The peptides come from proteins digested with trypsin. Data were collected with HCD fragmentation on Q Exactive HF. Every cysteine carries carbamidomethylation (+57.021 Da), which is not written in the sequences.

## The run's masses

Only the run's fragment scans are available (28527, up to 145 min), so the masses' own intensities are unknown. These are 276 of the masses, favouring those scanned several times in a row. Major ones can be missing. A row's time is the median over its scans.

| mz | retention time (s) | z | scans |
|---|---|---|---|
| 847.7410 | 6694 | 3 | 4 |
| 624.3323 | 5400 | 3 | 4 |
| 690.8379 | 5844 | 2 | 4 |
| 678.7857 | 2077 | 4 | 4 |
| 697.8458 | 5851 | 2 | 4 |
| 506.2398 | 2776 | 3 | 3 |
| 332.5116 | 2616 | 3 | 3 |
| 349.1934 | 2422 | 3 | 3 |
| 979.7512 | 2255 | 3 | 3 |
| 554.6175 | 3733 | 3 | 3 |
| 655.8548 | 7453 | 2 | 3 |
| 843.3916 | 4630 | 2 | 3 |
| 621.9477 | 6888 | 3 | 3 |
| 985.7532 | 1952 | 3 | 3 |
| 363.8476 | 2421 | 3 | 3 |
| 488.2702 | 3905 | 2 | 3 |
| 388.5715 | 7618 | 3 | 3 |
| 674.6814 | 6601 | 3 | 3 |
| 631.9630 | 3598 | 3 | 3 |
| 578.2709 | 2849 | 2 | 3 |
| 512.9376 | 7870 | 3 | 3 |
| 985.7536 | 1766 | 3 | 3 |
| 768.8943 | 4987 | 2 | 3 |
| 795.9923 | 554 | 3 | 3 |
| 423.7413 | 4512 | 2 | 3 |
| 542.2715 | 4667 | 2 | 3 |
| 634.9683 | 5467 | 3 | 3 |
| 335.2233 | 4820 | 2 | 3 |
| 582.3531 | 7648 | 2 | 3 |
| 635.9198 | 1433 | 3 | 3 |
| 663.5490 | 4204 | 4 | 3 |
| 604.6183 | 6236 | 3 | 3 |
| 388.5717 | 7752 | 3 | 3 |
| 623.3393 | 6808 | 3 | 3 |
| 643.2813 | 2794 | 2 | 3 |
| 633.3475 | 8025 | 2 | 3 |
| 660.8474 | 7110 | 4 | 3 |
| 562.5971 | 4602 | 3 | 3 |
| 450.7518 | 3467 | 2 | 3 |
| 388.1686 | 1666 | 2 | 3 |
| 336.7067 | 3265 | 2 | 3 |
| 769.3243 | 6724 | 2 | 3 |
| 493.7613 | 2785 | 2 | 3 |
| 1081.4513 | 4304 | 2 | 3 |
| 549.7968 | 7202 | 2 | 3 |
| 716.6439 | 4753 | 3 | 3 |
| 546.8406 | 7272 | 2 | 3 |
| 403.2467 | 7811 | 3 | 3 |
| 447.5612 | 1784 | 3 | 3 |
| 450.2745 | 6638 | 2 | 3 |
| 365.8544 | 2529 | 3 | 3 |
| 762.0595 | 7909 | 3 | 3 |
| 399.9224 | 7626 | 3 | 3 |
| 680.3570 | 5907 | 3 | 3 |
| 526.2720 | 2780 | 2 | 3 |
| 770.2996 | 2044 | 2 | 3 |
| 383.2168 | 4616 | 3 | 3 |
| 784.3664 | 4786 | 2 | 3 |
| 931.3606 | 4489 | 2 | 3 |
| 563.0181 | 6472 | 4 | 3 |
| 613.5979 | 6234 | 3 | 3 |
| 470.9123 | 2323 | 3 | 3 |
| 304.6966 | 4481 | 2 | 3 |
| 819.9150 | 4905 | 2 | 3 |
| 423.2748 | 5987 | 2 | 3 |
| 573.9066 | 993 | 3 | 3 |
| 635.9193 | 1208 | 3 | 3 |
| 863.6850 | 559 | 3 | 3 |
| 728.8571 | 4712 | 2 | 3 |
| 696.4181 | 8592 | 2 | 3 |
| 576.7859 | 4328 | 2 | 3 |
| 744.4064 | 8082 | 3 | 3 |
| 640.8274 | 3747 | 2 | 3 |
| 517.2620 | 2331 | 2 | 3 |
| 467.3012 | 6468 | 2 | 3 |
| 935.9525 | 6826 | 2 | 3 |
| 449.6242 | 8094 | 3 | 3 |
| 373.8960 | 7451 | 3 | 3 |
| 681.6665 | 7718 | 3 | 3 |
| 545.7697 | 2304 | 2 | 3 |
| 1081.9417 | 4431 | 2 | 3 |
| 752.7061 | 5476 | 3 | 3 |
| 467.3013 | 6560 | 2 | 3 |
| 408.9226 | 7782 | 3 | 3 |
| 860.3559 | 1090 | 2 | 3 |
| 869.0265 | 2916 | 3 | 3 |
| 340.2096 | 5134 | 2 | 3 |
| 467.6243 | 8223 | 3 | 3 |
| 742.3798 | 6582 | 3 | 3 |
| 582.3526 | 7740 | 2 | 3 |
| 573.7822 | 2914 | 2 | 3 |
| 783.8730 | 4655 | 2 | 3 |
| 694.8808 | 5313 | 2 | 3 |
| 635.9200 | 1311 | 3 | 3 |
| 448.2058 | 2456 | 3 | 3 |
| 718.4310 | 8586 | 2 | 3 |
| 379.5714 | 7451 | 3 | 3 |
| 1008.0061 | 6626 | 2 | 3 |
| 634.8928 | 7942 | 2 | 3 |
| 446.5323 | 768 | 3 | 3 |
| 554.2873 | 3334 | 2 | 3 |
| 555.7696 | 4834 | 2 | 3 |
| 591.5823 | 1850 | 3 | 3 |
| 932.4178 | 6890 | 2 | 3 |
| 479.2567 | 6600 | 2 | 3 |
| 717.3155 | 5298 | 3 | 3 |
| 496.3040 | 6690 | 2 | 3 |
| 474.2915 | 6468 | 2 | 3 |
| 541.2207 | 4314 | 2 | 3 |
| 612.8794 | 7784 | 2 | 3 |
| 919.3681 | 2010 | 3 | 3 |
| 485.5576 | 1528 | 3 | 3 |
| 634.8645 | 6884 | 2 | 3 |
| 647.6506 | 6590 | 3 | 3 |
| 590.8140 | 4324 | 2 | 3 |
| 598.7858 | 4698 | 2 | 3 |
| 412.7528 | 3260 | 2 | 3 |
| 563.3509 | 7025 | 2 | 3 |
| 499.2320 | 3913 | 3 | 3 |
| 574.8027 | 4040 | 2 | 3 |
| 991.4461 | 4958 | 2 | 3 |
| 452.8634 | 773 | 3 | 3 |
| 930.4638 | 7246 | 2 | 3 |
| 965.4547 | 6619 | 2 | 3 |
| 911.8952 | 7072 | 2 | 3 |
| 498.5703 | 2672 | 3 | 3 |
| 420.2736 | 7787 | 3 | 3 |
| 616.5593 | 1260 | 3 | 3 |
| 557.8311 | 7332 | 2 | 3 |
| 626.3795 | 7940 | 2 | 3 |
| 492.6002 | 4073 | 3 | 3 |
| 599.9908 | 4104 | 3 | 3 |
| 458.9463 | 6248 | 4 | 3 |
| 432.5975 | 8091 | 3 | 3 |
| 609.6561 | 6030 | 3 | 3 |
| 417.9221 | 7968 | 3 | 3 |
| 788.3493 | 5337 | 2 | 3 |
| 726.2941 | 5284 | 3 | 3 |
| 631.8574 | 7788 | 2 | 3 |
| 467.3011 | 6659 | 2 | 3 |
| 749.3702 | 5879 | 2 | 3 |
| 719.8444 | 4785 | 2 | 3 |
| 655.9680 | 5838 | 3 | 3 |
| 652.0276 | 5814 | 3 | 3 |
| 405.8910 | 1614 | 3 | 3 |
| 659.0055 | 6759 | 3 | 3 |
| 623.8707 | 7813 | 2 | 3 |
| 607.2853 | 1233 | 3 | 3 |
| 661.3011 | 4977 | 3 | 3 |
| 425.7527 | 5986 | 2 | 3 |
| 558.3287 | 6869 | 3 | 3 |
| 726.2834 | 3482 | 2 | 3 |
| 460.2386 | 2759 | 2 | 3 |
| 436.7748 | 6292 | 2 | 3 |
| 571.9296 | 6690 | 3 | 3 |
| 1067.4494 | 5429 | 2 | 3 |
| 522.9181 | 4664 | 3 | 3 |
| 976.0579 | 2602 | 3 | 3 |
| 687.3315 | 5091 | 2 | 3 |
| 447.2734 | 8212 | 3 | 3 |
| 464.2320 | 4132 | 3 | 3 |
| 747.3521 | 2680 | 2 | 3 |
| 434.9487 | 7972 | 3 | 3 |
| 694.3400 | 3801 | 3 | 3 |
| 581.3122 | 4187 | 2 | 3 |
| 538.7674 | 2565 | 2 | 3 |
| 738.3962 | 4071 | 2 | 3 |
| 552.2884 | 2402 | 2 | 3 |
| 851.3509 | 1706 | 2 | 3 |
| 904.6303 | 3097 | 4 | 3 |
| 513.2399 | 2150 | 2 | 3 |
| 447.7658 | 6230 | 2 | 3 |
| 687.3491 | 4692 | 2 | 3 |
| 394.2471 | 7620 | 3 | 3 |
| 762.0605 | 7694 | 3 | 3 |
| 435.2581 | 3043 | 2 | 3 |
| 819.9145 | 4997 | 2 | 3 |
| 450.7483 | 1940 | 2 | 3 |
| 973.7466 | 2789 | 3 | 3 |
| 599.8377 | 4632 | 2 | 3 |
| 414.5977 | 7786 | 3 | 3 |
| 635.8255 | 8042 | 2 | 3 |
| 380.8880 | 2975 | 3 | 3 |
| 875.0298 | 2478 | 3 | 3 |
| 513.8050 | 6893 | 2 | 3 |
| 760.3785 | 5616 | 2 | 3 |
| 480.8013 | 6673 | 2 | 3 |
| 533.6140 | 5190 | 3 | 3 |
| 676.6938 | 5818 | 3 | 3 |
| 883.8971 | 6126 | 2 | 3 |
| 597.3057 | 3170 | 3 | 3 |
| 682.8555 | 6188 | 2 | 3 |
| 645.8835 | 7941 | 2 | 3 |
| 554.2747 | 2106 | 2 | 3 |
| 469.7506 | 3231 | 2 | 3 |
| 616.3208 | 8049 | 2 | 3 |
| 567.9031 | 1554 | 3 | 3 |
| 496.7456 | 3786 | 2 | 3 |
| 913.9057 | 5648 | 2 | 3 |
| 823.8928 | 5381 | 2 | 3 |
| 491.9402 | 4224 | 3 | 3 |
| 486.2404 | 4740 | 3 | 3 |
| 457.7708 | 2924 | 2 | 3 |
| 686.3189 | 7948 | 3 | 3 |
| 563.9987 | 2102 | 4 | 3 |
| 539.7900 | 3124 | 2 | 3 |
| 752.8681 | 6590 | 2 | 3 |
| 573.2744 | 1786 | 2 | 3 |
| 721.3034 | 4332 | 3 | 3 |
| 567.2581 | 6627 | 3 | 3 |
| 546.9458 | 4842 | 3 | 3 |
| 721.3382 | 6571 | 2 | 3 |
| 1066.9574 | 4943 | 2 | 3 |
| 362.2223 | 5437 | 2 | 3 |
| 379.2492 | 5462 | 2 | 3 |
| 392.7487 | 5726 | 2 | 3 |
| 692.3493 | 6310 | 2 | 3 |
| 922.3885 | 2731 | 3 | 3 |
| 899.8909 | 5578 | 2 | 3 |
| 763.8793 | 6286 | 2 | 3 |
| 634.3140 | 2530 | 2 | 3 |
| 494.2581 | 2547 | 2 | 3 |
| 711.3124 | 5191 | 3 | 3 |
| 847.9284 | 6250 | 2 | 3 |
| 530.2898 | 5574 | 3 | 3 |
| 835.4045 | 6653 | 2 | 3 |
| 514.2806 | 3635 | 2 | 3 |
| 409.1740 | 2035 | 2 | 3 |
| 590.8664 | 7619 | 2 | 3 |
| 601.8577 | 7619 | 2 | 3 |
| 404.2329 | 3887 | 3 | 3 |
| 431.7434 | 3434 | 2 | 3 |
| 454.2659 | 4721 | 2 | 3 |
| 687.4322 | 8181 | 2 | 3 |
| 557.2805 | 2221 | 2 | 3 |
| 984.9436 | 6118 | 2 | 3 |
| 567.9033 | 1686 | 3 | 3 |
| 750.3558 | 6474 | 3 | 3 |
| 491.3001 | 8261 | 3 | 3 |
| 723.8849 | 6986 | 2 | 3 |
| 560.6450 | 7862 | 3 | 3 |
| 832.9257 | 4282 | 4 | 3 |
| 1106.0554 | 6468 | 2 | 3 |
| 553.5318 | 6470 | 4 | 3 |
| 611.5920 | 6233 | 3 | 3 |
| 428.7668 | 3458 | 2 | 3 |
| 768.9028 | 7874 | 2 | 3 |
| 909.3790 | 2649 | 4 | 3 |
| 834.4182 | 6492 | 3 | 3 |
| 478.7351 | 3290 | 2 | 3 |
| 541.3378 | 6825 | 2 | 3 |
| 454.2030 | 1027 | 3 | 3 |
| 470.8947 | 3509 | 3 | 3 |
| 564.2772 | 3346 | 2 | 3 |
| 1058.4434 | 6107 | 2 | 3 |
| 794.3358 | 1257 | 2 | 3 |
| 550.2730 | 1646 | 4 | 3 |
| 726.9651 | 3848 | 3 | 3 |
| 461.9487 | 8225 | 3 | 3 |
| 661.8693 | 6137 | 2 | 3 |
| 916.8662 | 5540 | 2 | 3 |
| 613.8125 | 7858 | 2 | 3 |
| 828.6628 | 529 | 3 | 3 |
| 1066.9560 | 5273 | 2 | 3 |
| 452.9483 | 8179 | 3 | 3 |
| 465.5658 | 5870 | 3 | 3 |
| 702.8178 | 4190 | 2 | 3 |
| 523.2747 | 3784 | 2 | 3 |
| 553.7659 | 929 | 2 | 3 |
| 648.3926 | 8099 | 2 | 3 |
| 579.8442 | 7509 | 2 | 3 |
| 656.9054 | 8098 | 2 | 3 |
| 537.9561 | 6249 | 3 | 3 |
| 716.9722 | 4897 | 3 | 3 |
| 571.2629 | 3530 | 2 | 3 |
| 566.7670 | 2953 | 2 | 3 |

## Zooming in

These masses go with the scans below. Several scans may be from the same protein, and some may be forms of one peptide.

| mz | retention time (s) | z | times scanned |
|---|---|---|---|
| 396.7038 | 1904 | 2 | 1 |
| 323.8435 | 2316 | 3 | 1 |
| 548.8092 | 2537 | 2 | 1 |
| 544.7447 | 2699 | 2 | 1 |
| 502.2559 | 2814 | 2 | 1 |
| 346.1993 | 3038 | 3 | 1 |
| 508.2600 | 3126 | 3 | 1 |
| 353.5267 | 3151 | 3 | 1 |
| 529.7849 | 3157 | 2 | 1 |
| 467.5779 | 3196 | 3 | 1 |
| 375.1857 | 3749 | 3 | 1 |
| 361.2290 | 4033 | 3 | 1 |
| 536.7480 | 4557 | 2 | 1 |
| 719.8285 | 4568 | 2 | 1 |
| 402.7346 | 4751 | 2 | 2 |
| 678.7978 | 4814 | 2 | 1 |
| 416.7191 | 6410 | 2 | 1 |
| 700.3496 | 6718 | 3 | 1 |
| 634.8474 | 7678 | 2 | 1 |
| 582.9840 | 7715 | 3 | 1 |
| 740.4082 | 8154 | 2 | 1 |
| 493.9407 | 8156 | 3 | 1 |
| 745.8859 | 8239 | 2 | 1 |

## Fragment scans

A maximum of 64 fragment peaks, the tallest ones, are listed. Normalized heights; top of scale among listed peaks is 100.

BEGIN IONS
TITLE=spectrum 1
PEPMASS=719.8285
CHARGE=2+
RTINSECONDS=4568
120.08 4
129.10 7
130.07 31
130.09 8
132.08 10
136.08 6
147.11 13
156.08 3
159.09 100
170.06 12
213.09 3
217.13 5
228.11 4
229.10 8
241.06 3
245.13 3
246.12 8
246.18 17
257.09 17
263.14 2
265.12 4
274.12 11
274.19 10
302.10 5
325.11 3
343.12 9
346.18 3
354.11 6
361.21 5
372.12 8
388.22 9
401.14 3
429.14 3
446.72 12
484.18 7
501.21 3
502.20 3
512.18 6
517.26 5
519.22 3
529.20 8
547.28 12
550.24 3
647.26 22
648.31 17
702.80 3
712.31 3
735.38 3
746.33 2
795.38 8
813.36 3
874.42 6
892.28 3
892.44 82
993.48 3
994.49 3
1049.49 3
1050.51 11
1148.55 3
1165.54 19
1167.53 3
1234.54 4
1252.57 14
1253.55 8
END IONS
Best candidate: WSDGTPFTGEDVK
Est. probability: 99%
Other candidates: none found
Interpreted peaks: imm(F) = 120.08 | y1-H2O = 129.10 | y1-NH3 = 130.09 | y1 = 147.11 | imm(W) = 159.09 | int(PF-CO) = 217.13 | int(PF) = 245.13 | a2 = 246.12 | y2 = 246.18 | b2 = 274.12 | int(GED) = 302.10 | int(TPF) = 346.18 | y3 = 361.21 | y8^2 = 446.72 | b5-H2O = 529.20 | y5 = 547.28 | int(PFTGED) = 647.26 | y6 = 648.31 | y7 = 795.38 | y8-H2O = 874.42 | y8 = 892.44 | y9 = 993.48 | y9 13C = 994.49 | y10 = 1050.51 | y11 = 1165.54 | y12 = 1252.57

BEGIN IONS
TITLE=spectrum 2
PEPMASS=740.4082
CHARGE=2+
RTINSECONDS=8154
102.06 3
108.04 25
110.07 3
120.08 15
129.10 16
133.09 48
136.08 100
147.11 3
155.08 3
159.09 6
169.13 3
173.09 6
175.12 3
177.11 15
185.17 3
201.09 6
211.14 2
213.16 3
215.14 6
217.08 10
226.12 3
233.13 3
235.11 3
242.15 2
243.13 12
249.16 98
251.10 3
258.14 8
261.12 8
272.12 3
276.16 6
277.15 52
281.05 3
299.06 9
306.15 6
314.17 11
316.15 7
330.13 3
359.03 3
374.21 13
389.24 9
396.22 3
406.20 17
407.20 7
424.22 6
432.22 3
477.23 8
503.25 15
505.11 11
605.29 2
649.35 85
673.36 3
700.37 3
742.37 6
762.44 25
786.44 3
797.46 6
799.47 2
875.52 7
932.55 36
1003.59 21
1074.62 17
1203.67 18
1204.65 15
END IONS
Best candidate: YLEAAGLLPYLEK
Est. probability: 99%
Other candidates: none found
Interpreted peaks: imm(E) = 102.06 | y1-H2O = 129.10 | imm(Y) = 136.08 | y1 = 147.11 | int(EA-CO) = 173.09 | int(EA) = 201.09 | int(LP) = 211.14 | int(LE-CO) = 215.14 | int(PY-CO) = 233.13 | int(AGL) = 242.15 | int(LE) = 243.13 | a2 = 249.16 | y2-H2O = 258.14 | int(PY) = 261.12 | int(EAA) = 272.12 | y2 = 276.16 | b2 = 277.15 | int(LEA) = 314.17 | int(LPY) = 374.21 | y3 = 389.24 | b3 = 406.20 | b4 = 477.23 | int(PYLE) = 503.25 | b6 = 605.29 | y5 = 649.35 | b7-H2O = 700.37 | y6 = 762.44 | y7 = 875.52 | y8 = 932.55 | y9 = 1003.59 | y10 = 1074.62 | y11 = 1203.67 | b11 = 1204.65

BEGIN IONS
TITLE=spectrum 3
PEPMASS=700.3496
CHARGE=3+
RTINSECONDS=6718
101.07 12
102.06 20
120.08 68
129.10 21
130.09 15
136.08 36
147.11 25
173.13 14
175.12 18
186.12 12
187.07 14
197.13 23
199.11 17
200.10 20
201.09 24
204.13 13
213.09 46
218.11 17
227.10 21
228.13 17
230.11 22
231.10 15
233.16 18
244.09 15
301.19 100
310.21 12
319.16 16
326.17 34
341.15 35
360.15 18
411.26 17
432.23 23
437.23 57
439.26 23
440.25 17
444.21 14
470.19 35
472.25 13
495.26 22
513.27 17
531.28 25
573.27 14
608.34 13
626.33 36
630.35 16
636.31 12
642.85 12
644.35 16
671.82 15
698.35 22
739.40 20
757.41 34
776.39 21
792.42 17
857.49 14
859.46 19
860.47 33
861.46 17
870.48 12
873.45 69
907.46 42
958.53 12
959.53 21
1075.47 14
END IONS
Best candidate: SGLGELSIPENEPGSSIMPGK
Est. probability: 90%
Other candidates: none found
Interpreted peaks: imm(E) = 102.06 | y1-H2O = 129.10 | y1-NH3 = 130.09 | y1 = 147.11 | y2-H2O = 186.12 | y2 = 204.13 | int(GLG) = 228.13 | y3 = 301.19 | int(PEN) = 341.15 | int(LSIP) = 411.26 | y4 = 432.23 | y9^2 = 437.23 | b5 = 444.21 | int(PENE) = 470.19 | int(PGSSIM) = 573.27 | y13^2 = 671.82 | b8-H2O = 739.40 | b8 = 757.41 | y9 = 873.45

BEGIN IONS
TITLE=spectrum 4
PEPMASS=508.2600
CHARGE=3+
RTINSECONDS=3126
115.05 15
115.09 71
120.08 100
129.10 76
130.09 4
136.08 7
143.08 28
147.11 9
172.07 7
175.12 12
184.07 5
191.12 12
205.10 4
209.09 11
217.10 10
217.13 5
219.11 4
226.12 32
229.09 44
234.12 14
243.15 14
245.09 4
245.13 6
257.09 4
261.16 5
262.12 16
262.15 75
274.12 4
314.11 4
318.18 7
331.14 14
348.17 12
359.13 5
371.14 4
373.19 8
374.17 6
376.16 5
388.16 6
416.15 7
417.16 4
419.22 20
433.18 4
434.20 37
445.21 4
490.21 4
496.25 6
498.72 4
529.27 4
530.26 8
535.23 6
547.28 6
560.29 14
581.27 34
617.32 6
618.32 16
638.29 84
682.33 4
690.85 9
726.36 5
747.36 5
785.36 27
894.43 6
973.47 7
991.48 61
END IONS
Best candidate: AAFNKPFEAQTGNK
Est. probability: 99%
Other candidates: none found
Interpreted peaks: a2 = 115.09 | imm(F) = 120.08 | y1-H2O = 129.10 | y1-NH3 = 130.09 | b2 = 143.08 | y1 = 147.11 | int(GN) = 172.07 | int(AF-CO) = 191.12 | int(PF-CO) = 217.13 | int(AF) = 219.11 | int(FN-CO) = 234.12 | y2-H2O = 243.15 | int(PF) = 245.13 | y2 = 261.16 | int(FN) = 262.12 | y3 = 318.18 | int(PFE) = 374.17 | y4 = 419.22 | int(PFEA) = 445.21 | y9^2 = 496.25 | y5-H2O = 529.27 | y5-NH3 = 530.26 | y5 = 547.28 | y10^2 = 560.29 | y11^2 = 617.32 | y6 = 618.32 | y12-NH3^2 = 682.33 | y12^2 = 690.85 | y13^2 = 726.36 | y7 = 747.36 | y8 = 894.43 | y9-H2O = 973.47 | y9 = 991.48
Likely interfering peptide: GGNFGFGDSR [z=2] - b2 = 115.05 | y1 = 175.12 | b3 = 229.09 | y2 = 262.15 | b4 = 376.16 | b5 = 433.18 | y4 = 434.20 | y5 = 581.27 | y6 = 638.29 | y7 = 785.36

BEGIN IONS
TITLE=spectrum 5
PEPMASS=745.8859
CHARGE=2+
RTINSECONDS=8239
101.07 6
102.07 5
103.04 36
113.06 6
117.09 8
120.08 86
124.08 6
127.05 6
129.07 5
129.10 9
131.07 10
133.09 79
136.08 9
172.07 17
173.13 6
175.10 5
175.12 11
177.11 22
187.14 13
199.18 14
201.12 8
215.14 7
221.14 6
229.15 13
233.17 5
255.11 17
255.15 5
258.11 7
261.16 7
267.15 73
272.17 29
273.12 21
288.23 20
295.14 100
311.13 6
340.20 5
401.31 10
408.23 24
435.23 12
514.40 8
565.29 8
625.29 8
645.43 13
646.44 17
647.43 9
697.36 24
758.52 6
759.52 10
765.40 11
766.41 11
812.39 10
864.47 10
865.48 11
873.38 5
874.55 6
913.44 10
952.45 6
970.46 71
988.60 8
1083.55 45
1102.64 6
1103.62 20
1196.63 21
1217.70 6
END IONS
Best candidate: FFLLGTDYVYPR
Est. probability: 99%
Other candidates: none found
Interpreted peaks: imm(F) = 120.08 | imm(Y) = 136.08 | y1 = 175.12 | int(FL-CO) = 233.17 | y2-NH3 = 255.15 | int(FL) = 261.16 | a2 = 267.15 | y2 = 272.17 | b2 = 295.14 | b3 = 408.23 | y3 = 435.23 | y5 = 697.36 | y6 = 812.39 | y7 = 913.44 | y8-H2O = 952.45 | y8 = 970.46 | y9 = 1083.55 | y10 = 1196.63

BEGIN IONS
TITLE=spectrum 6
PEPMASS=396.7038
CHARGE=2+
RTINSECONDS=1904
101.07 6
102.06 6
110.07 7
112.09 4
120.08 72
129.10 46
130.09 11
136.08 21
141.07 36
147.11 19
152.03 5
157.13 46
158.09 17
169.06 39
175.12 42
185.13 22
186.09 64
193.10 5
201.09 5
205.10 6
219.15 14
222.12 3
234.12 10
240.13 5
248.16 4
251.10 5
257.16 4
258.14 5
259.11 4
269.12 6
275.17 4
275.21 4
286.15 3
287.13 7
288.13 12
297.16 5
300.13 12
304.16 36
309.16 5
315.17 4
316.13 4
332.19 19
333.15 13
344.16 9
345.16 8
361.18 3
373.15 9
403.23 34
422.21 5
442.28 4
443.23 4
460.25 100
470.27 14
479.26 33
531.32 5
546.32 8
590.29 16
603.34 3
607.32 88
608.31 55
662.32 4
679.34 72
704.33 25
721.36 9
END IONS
Best candidate: ANFGVER
Est. probability: 99%
Other candidates: none found
Interpreted peaks: imm(E) = 102.06 | imm(R-NH3) = 112.09 | imm(F) = 120.08 | a2 = 158.09 | b2-NH3 = 169.06 | y1 = 175.12 | b2 = 186.09 | int(FG) = 205.10 | y2-H2O = 286.15 | y2-NH3 = 287.13 | y2 = 304.16 | b3-NH3 = 316.13 | b3 = 333.15 | y6^2 = 361.18 | b4-NH3 = 373.15 | y3 = 403.23 | y4-NH3 = 443.23 | y4 = 460.25 | y5-NH3 = 590.29 | y5 = 607.32 | y6-NH3 = 704.33 | y6 = 721.36

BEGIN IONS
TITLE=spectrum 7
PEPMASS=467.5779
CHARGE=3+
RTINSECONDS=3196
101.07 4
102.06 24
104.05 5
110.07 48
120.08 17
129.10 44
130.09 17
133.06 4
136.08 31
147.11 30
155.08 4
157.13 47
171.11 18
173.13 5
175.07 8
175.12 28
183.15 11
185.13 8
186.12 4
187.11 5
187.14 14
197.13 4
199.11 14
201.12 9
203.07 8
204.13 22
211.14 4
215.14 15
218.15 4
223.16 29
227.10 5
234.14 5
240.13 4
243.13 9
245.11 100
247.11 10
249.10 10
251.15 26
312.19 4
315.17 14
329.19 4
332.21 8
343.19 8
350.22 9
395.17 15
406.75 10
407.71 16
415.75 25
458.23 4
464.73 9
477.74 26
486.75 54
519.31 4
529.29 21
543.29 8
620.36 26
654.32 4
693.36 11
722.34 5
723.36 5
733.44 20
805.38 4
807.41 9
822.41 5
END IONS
Best candidate: HIVPTHETGIAPE
Est. probability: 99%
Other candidates: none found
Interpreted peaks: imm(E) = 102.06 | imm(H) = 110.07 | a2 = 223.16 | y2-H2O = 227.10 | y2 = 245.11 | b2 = 251.15 | b3-H2O = 332.21 | b6^2 = 343.19 | b3 = 350.22 | b7^2 = 407.71 | b8^2 = 458.23 | b9-H2O^2 = 477.74 | b9^2 = 486.75 | b10^2 = 543.29

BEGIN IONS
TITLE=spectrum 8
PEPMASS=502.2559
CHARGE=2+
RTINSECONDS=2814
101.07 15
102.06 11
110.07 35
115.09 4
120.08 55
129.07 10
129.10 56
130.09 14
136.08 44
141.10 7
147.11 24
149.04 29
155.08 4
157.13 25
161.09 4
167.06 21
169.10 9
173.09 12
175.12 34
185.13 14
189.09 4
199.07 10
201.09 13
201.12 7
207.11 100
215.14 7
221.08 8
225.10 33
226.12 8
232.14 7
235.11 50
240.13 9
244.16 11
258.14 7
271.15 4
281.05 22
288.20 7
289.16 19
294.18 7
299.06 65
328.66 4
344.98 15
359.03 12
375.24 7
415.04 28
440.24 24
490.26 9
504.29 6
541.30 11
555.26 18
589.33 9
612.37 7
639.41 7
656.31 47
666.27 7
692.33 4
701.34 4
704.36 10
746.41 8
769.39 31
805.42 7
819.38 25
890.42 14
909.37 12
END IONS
Best candidate: LADDVDISR
Est. probability: 90%
Other candidates: none found
Interpreted peaks: a2 = 157.13 | y1 = 175.12 | b2 = 185.13 | y3 = 375.24 | y4 = 490.26 | y5 = 589.33 | y6 = 704.36 | y7 = 819.38 | y8 = 890.42

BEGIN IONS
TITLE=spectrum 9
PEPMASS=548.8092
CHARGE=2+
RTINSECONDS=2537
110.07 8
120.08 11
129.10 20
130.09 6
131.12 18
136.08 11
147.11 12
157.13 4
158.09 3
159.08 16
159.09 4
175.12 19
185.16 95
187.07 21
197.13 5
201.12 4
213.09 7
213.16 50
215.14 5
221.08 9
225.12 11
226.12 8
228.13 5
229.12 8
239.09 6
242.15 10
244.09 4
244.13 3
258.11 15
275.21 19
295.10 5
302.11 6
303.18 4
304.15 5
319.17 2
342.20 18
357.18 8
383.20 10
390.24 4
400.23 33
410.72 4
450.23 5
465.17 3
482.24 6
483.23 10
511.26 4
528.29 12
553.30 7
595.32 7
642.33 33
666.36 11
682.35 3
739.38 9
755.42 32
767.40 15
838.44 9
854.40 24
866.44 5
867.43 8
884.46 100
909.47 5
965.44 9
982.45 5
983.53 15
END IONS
Best candidate: LVELNQPQR
Est. probability: 99%
Other candidates: none found
Interpreted peaks: y1-NH3 = 158.09 | y1 = 175.12 | a2 = 185.16 | int(VE-CO) = 201.12 | b2 = 213.16 | int(QP) = 226.12 | int(LN) = 228.13 | int(VE) = 229.12 | y2 = 303.18 | b3 = 342.20 | y3-NH3 = 383.20 | y3 = 400.23 | y4-NH3 = 511.26 | y4 = 528.29 | y5 = 642.33 | y6 = 755.42 | y7-H2O = 866.44 | y7-NH3 = 867.43 | y7 = 884.46 | y8 = 983.53
Likely interfering peptide: IQDWYDKK [z=2] - y1 = 147.11 | b2 = 242.15 | y2 = 275.21 | b3 = 357.18 | y3 = 390.24 | y4 = 553.30 | y5 = 739.38 | y6 = 854.40

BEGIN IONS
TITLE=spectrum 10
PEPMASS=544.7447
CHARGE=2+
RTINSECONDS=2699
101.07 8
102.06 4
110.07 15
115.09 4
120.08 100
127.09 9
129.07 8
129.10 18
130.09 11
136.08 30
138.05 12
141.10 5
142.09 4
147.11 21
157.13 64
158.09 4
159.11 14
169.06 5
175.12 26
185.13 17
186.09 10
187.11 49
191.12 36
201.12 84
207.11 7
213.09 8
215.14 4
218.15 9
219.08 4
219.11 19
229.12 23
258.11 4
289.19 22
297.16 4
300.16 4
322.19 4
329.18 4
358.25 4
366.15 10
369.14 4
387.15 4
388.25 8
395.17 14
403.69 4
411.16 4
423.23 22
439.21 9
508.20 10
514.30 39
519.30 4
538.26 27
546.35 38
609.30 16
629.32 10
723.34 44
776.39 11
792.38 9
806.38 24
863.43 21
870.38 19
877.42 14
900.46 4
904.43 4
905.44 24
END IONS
Best candidate: FAM[Oxidation]NADTFR
Est. probability: 99%
Other candidates: none found
Interpreted peaks: imm(F) = 120.08 | y1-NH3 = 158.09 | y1 = 175.12 | a2 = 191.12 | b2 = 219.11 | y2 = 322.19 | b3 = 366.15 | y3 = 423.23 | y4 = 538.26 | y5 = 609.30 | y6 = 723.34 | y7-CH4SO = 806.38 | y7 = 870.38 | y8-CH4SO = 877.42

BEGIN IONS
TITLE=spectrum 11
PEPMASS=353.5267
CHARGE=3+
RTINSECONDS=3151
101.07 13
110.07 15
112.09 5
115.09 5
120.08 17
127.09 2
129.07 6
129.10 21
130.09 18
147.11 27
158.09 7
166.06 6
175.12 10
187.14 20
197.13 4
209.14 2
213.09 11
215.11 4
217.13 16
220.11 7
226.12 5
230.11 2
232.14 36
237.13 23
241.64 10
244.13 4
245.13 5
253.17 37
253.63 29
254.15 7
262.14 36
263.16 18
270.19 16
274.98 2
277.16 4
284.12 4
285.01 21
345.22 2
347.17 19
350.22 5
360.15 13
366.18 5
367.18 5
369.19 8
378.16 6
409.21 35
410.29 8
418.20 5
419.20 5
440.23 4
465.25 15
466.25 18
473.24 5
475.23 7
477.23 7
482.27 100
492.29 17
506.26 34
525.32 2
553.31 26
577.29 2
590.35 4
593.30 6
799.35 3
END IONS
Best candidate: IRPDAPFDK
Est. probability: 99%
Other candidates: none found
Interpreted peaks: imm(R-NH3) = 112.09 | imm(F) = 120.08 | b2-NH3^2 = 127.09 | y1-H2O = 129.10 | y1-NH3 = 130.09 | y1 = 147.11 | b3-H2O^2 = 175.12 | int(PD) = 213.09 | int(PF-CO) = 217.13 | b4^2 = 241.64 | y2-H2O = 244.13 | int(PF) = 245.13 | b2-NH3 = 253.17 | y4^2 = 253.63 | y2 = 262.14 | b2 = 270.19 | b5^2 = 277.16 | int(PDA) = 284.12 | b3-NH3 = 350.22 | int(PFD) = 360.15 | int(RPD) = 369.19 | y3 = 409.21 | int(RPDA) = 440.23 | b4-NH3 = 465.25 | y8^2 = 473.24 | b4 = 482.27 | y4 = 506.26 | a5 = 525.32 | b5 = 553.31 | y5 = 577.29

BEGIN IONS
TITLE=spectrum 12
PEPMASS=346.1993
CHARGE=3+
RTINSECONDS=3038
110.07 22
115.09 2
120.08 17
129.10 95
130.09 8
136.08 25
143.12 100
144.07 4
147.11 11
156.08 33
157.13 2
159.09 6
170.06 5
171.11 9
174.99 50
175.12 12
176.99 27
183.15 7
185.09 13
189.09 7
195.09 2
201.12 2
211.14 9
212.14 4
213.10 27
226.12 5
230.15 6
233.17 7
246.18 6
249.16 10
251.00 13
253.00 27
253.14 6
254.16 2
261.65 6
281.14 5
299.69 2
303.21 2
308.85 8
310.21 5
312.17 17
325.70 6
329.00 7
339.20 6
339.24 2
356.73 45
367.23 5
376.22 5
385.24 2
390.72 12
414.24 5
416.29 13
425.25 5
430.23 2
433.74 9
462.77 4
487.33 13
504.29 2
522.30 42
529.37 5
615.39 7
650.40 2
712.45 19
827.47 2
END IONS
Best candidate: GIDTKPLVGH
Est. probability: 99%
Other candidates: none found
Interpreted peaks: imm(H) = 110.07 | a2 = 143.12 | y1 = 156.08 | b2 = 171.11 | y2-H2O = 195.09 | y2 = 213.10 | y5^2 = 261.65 | int(PLV) = 310.21 | y3 = 312.17 | y6^2 = 325.70 | int(PLVG) = 367.23 | y7^2 = 376.22 | y4 = 425.25 | y8^2 = 433.74 | y5 = 522.30 | y6 = 650.40

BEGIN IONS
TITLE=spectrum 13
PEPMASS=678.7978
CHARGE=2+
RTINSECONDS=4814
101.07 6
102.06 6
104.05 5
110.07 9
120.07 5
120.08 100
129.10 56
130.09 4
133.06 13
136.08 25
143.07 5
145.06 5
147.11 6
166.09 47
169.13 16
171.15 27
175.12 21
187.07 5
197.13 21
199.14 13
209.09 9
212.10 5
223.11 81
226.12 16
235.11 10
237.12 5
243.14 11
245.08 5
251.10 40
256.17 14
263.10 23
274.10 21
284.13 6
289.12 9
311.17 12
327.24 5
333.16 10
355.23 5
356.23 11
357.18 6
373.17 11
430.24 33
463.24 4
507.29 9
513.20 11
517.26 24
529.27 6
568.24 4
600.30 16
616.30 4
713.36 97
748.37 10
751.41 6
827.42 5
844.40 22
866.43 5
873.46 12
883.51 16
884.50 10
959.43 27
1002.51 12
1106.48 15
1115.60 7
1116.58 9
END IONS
Best candidate: SYFDMPADSPAR
Est. probability: 99%
Other candidates: none found
Interpreted peaks: imm(M) = 104.05 | imm(F) = 120.08 | imm(Y) = 136.08 | y1 = 175.12 | int(AD) = 187.07 | a2 = 223.11 | int(FD-CO) = 235.11 | b2 = 251.10 | int(FD) = 263.10 | int(ADS) = 274.10 | int(PAD) = 284.13 | y7^2 = 357.18 | y4 = 430.24 | b4 = 513.20 | y6 = 616.30 | y7 = 713.36 | y8 = 844.40 | y9 = 959.43 | y10 = 1106.48

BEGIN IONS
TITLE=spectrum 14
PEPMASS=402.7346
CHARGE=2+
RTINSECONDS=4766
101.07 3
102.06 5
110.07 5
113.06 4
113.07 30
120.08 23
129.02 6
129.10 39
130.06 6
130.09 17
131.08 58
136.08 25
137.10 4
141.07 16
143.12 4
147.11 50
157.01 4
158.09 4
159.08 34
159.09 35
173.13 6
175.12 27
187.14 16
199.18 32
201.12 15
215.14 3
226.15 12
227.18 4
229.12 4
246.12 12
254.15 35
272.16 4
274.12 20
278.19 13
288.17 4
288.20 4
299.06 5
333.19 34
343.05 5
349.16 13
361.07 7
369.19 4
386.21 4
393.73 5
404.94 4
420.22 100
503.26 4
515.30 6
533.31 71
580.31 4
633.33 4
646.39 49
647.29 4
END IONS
Best candidate: GTLISWK
Est. probability: 99%
Other candidates: none found
Interpreted peaks: y1-H2O = 129.10 | y1-NH3 = 130.09 | a2 = 131.08 | b2-H2O = 141.07 | y1 = 147.11 | b2 = 159.08 | imm(W) = 159.09 | int(IS-CO) = 173.13 | int(TL-CO) = 187.14 | int(LI-CO) = 199.18 | int(IS) = 201.12 | int(TL) = 215.14 | int(LI) = 227.18 | int(SW-CO) = 246.12 | b3-H2O = 254.15 | b3 = 272.16 | int(SW) = 274.12 | y2 = 333.19 | parent-H2O^2 = 393.73 | y3 = 420.22 | y4-H2O = 515.30 | y4 = 533.31 | y5 = 646.39

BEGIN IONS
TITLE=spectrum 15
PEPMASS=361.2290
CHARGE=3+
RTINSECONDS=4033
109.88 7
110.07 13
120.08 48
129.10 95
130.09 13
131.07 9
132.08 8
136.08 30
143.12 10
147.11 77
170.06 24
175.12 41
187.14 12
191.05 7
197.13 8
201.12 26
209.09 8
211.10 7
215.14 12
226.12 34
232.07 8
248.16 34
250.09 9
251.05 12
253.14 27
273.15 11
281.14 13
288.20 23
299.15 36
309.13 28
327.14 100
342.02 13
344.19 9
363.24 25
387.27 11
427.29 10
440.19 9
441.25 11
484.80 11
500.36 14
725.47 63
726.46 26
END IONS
Best candidate: LDKPQIVLR
Est. probability: 99%
Other candidates: none found
Interpreted peaks: y1 = 175.12 | a2 = 201.12 | y2 = 288.20 | y6^2 = 363.24 | y3 = 387.27 | y7^2 = 427.29 | y8^2 = 484.80 | y4 = 500.36 | y6 = 725.47

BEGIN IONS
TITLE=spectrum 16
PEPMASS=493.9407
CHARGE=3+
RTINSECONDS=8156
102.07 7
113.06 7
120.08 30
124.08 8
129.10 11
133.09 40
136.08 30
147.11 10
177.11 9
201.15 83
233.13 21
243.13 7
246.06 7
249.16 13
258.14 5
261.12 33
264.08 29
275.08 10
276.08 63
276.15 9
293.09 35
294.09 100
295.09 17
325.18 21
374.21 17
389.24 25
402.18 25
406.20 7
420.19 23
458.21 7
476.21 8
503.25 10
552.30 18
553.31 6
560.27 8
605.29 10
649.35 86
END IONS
Same neutral mass as scan 2, at another charge and at about the same time. Recurring here: that scan's b3, b6, y1, y2, y3 and y5.
Best candidate: YLEAAGLLPYLEK
Est. probability: 99%
Other candidates: none found
Interpreted peaks: y1-H2O = 129.10 | imm(Y) = 136.08 | y1 = 147.11 | a2 = 249.16 | y2-H2O = 258.14 | y2 = 276.15 | y5^2 = 325.18 | int(LPY) = 374.21 | y3 = 389.24 | b3 = 406.20 | int(PYLE) = 503.25 | y4 = 552.30 | b6 = 605.29 | y5 = 649.35

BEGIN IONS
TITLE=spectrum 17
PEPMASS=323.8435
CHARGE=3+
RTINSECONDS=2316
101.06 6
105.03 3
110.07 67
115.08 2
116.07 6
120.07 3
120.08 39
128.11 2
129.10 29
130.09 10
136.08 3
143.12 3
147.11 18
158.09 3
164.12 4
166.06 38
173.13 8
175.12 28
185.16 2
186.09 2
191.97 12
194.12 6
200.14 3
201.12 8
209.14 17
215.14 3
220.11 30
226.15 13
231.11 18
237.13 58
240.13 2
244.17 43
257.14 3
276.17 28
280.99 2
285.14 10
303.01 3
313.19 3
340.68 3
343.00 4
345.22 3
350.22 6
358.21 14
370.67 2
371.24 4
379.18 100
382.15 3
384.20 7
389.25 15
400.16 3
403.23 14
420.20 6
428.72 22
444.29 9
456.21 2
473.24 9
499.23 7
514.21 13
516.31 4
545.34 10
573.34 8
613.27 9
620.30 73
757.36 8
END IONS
Best candidate: IVHFDNPK
Est. probability: 99%
Other candidates: none found
Interpreted peaks: imm(H) = 110.07 | imm(F) = 120.08 | y1-H2O = 129.10 | y1-NH3 = 130.09 | y1 = 147.11 | a2 = 185.16 | int(VH-CO) = 209.14 | y2-H2O = 226.15 | int(VH) = 237.13 | y2 = 244.17 | int(HF-CO) = 257.14 | int(HF) = 285.14 | b3 = 350.22 | y3 = 358.21 | y6-NH3^2 = 370.67 | y6^2 = 379.18 | int(VHF) = 384.20 | int(HFD) = 400.16 | y7-NH3^2 = 420.20 | y7^2 = 428.72 | y4-NH3 = 456.21 | y4 = 473.24 | int(VHFD) = 499.23 | int(HFDN) = 514.21 | y5 = 620.30 | y6 = 757.36

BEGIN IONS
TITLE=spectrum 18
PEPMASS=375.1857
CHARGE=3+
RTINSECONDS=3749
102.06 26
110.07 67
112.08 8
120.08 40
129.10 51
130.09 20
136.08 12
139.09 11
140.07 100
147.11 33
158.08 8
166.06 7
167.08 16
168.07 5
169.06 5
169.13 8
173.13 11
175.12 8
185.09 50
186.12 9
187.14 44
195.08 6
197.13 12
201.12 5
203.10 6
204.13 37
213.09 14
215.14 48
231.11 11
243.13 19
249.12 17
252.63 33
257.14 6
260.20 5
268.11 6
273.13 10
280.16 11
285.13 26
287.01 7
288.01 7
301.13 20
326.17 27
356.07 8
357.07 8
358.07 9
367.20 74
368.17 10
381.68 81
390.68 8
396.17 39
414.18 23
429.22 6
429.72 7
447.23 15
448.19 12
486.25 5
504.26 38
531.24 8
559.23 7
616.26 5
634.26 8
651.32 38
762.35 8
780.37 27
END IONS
Best candidate: ETLEFHYGK
Est. probability: 99%
Other candidates: none found
Interpreted peaks: a1 = 102.06 | imm(H) = 110.07 | imm(F) = 120.08 | y1-H2O = 129.10 | y1-NH3 = 130.09 | imm(Y) = 136.08 | y1 = 147.11 | y2-H2O = 186.12 | int(TL-CO) = 187.14 | int(TL-H2O) = 197.13 | a2 = 203.10 | y2 = 204.13 | b2-H2O = 213.09 | int(TL) = 215.14 | int(LE) = 243.13 | y4^2 = 252.63 | int(FH-CO) = 257.14 | int(HY-CO) = 273.13 | int(FH) = 285.13 | int(HY) = 301.13 | y5^2 = 326.17 | y3 = 367.20 | y6-H2O^2 = 381.68 | y6^2 = 390.68 | int(EFH-H2O) = 396.17 | int(EFH) = 414.18 | y7^2 = 447.23 | y4-H2O = 486.25 | y4 = 504.26 | y5 = 651.32 | y6-H2O = 762.35 | y6 = 780.37

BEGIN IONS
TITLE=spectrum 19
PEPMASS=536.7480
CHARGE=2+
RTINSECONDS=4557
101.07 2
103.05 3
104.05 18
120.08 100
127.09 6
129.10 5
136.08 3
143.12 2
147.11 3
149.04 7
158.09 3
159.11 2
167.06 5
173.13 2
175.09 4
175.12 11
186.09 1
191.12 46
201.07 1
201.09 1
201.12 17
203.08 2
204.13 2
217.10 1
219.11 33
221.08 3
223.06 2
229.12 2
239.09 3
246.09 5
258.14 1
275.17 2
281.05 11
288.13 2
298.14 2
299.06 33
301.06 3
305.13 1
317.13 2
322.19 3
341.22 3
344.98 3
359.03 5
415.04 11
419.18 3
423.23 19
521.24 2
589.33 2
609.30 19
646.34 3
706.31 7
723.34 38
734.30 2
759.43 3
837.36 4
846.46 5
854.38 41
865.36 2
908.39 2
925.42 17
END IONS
Compared with scan 10, this peptide measures about 15.99 Da lighter. The peaks in common include that scan's b2, y1, y2, y3, y5 and y6. Moved by the same mass: scan 10's y7 to 854.38.
Best candidate: FAMNADTFR
Est. probability: 99%
Other candidates: none found
Interpreted peaks: imm(M) = 104.05 | imm(F) = 120.08 | y1-NH3 = 158.09 | int(AM-CO) = 175.09 | y1 = 175.12 | int(NA) = 186.09 | a2 = 191.12 | int(AM) = 203.08 | b2 = 219.11 | int(MN) = 246.09 | int(AMN) = 317.13 | y2 = 322.19 | y3 = 423.23 | y5 = 609.30 | y6-NH3 = 706.31 | y6 = 723.34 | y7-NH3 = 837.36 | y7 = 854.38 | y8-NH3 = 908.39 | y8 = 925.42

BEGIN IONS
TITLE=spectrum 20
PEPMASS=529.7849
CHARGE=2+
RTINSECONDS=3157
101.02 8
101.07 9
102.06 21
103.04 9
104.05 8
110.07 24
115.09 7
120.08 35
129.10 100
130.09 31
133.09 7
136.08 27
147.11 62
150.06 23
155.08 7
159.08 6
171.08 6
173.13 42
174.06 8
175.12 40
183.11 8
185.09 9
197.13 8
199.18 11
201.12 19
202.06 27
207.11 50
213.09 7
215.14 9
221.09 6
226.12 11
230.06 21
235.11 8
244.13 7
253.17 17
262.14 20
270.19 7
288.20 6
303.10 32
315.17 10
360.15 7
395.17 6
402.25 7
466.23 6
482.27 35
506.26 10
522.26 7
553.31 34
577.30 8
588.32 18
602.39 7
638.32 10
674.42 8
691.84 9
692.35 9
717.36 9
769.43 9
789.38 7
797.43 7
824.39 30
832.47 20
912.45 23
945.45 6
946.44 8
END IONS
The same neutral mass as scan 11, at another charge and at about the same time. Recurring here: scan 11's b2, b4, b5, y1, y2, y4 and y5.
Best candidate: IRPDAPFDK
Est. probability: 99%
Other candidates: none found
Interpreted peaks: imm(F) = 120.08 | y1-H2O = 129.10 | y1-NH3 = 130.09 | y1 = 147.11 | y2-H2O = 244.13 | b2-NH3 = 253.17 | y2 = 262.14 | b2 = 270.19 | int(PFD) = 360.15 | b4 = 482.27 | y4 = 506.26 | b5 = 553.31 | y5 = 577.30 | a7 = 769.43 | y7 = 789.38 | b7 = 797.43 | b8 = 912.45

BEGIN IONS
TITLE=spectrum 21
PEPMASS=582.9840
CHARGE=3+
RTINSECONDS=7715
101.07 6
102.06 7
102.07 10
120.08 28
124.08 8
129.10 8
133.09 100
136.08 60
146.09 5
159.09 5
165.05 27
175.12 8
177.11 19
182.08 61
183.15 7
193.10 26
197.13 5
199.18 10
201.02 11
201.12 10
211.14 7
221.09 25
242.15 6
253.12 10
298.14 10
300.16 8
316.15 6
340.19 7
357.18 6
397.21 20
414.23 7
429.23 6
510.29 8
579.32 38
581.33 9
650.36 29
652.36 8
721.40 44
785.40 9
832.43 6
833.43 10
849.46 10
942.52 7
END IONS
Best candidate: VSELGLADLQAAYQLR
Est. probability: 99%
Other candidates: none found
Interpreted peaks: imm(Q) = 101.07 | imm(E) = 102.06 | imm(Y) = 136.08 | y1 = 175.12 | int(GLA) = 242.15 | b3-H2O = 298.14 | int(ELG) = 300.16 | b3 = 316.15 | int(DLQ) = 357.18 | b4 = 429.23 | y4 = 579.32 | b6-H2O = 581.33 | y5 = 650.36 | b7-H2O = 652.36 | y6 = 721.40 | b8 = 785.40 | y7-NH3 = 832.43 | y7 = 849.46

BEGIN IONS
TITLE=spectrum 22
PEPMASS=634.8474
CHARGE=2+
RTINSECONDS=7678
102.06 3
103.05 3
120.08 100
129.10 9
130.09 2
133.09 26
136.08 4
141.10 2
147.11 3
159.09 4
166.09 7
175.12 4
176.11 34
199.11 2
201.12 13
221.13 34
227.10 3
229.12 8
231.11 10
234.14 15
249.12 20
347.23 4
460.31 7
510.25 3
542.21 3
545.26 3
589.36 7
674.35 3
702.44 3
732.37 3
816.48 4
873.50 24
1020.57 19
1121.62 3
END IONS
Best candidate: FTFGNIELISK
Est. probability: 99%
Other candidates: none found
Interpreted peaks: imm(E) = 102.06 | imm(F) = 120.08 | y1-H2O = 129.10 | y1-NH3 = 130.09 | y1 = 147.11 | int(IS) = 201.12 | a2 = 221.13 | b2-H2O = 231.11 | y2 = 234.14 | b2 = 249.12 | y3 = 347.23 | y4 = 460.31 | y5 = 589.36 | y6 = 702.44 | y7 = 816.48 | y8 = 873.50 | y9 = 1020.57 | y10 = 1121.62

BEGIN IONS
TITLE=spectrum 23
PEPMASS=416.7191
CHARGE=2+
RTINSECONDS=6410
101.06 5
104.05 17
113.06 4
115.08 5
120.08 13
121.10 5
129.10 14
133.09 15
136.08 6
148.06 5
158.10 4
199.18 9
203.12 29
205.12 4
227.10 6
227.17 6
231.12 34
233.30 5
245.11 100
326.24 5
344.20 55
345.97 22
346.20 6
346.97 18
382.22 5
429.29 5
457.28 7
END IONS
Best candidate: MVLIMPE
Est. probability: 95%
Other candidates: none found
Interpreted peaks: imm(M) = 104.05 | y1 = 148.06 | int(LI-CO) = 199.18 | a2 = 203.12 | y2-H2O = 227.10 | int(LI) = 227.17 | b2 = 231.12 | y2 = 245.11 | int(VLI) = 326.24 | b3 = 344.20 | a4 = 429.29 | b4 = 457.28

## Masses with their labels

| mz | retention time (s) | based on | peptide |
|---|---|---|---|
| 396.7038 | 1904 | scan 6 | ANFGVER |
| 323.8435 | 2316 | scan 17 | IVHFDNPK |
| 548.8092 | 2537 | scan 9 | LVELNQPQR |
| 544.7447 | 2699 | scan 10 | FAM[Oxidation]NADTFR |
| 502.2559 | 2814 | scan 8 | LADDVDISR |
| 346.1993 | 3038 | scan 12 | GIDTKPLVGH |
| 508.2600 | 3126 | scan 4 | AAFNKPFEAQTGNK |
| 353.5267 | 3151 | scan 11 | IRPDAPFDK |
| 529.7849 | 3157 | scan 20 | IRPDAPFDK |
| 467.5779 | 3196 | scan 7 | HIVPTHETGIAPE |
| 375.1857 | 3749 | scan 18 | ETLEFHYGK |
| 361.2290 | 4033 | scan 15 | LDKPQIVLR |
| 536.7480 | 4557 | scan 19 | FAMNADTFR |
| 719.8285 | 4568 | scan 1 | WSDGTPFTGEDVK |
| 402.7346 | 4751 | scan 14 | GTLISWK |
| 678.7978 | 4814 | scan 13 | SYFDMPADSPAR |
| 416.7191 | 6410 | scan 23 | MVLIMPE |
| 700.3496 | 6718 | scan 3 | SGLGELSIPENEPGSSIMPGK |
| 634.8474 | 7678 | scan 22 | FTFGNIELISK |
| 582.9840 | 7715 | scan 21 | VSELGLADLQAAYQLR |
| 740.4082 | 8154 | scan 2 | YLEAAGLLPYLEK |
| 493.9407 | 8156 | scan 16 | YLEAAGLLPYLEK |
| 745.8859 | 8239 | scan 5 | FFLLGTDYVYPR |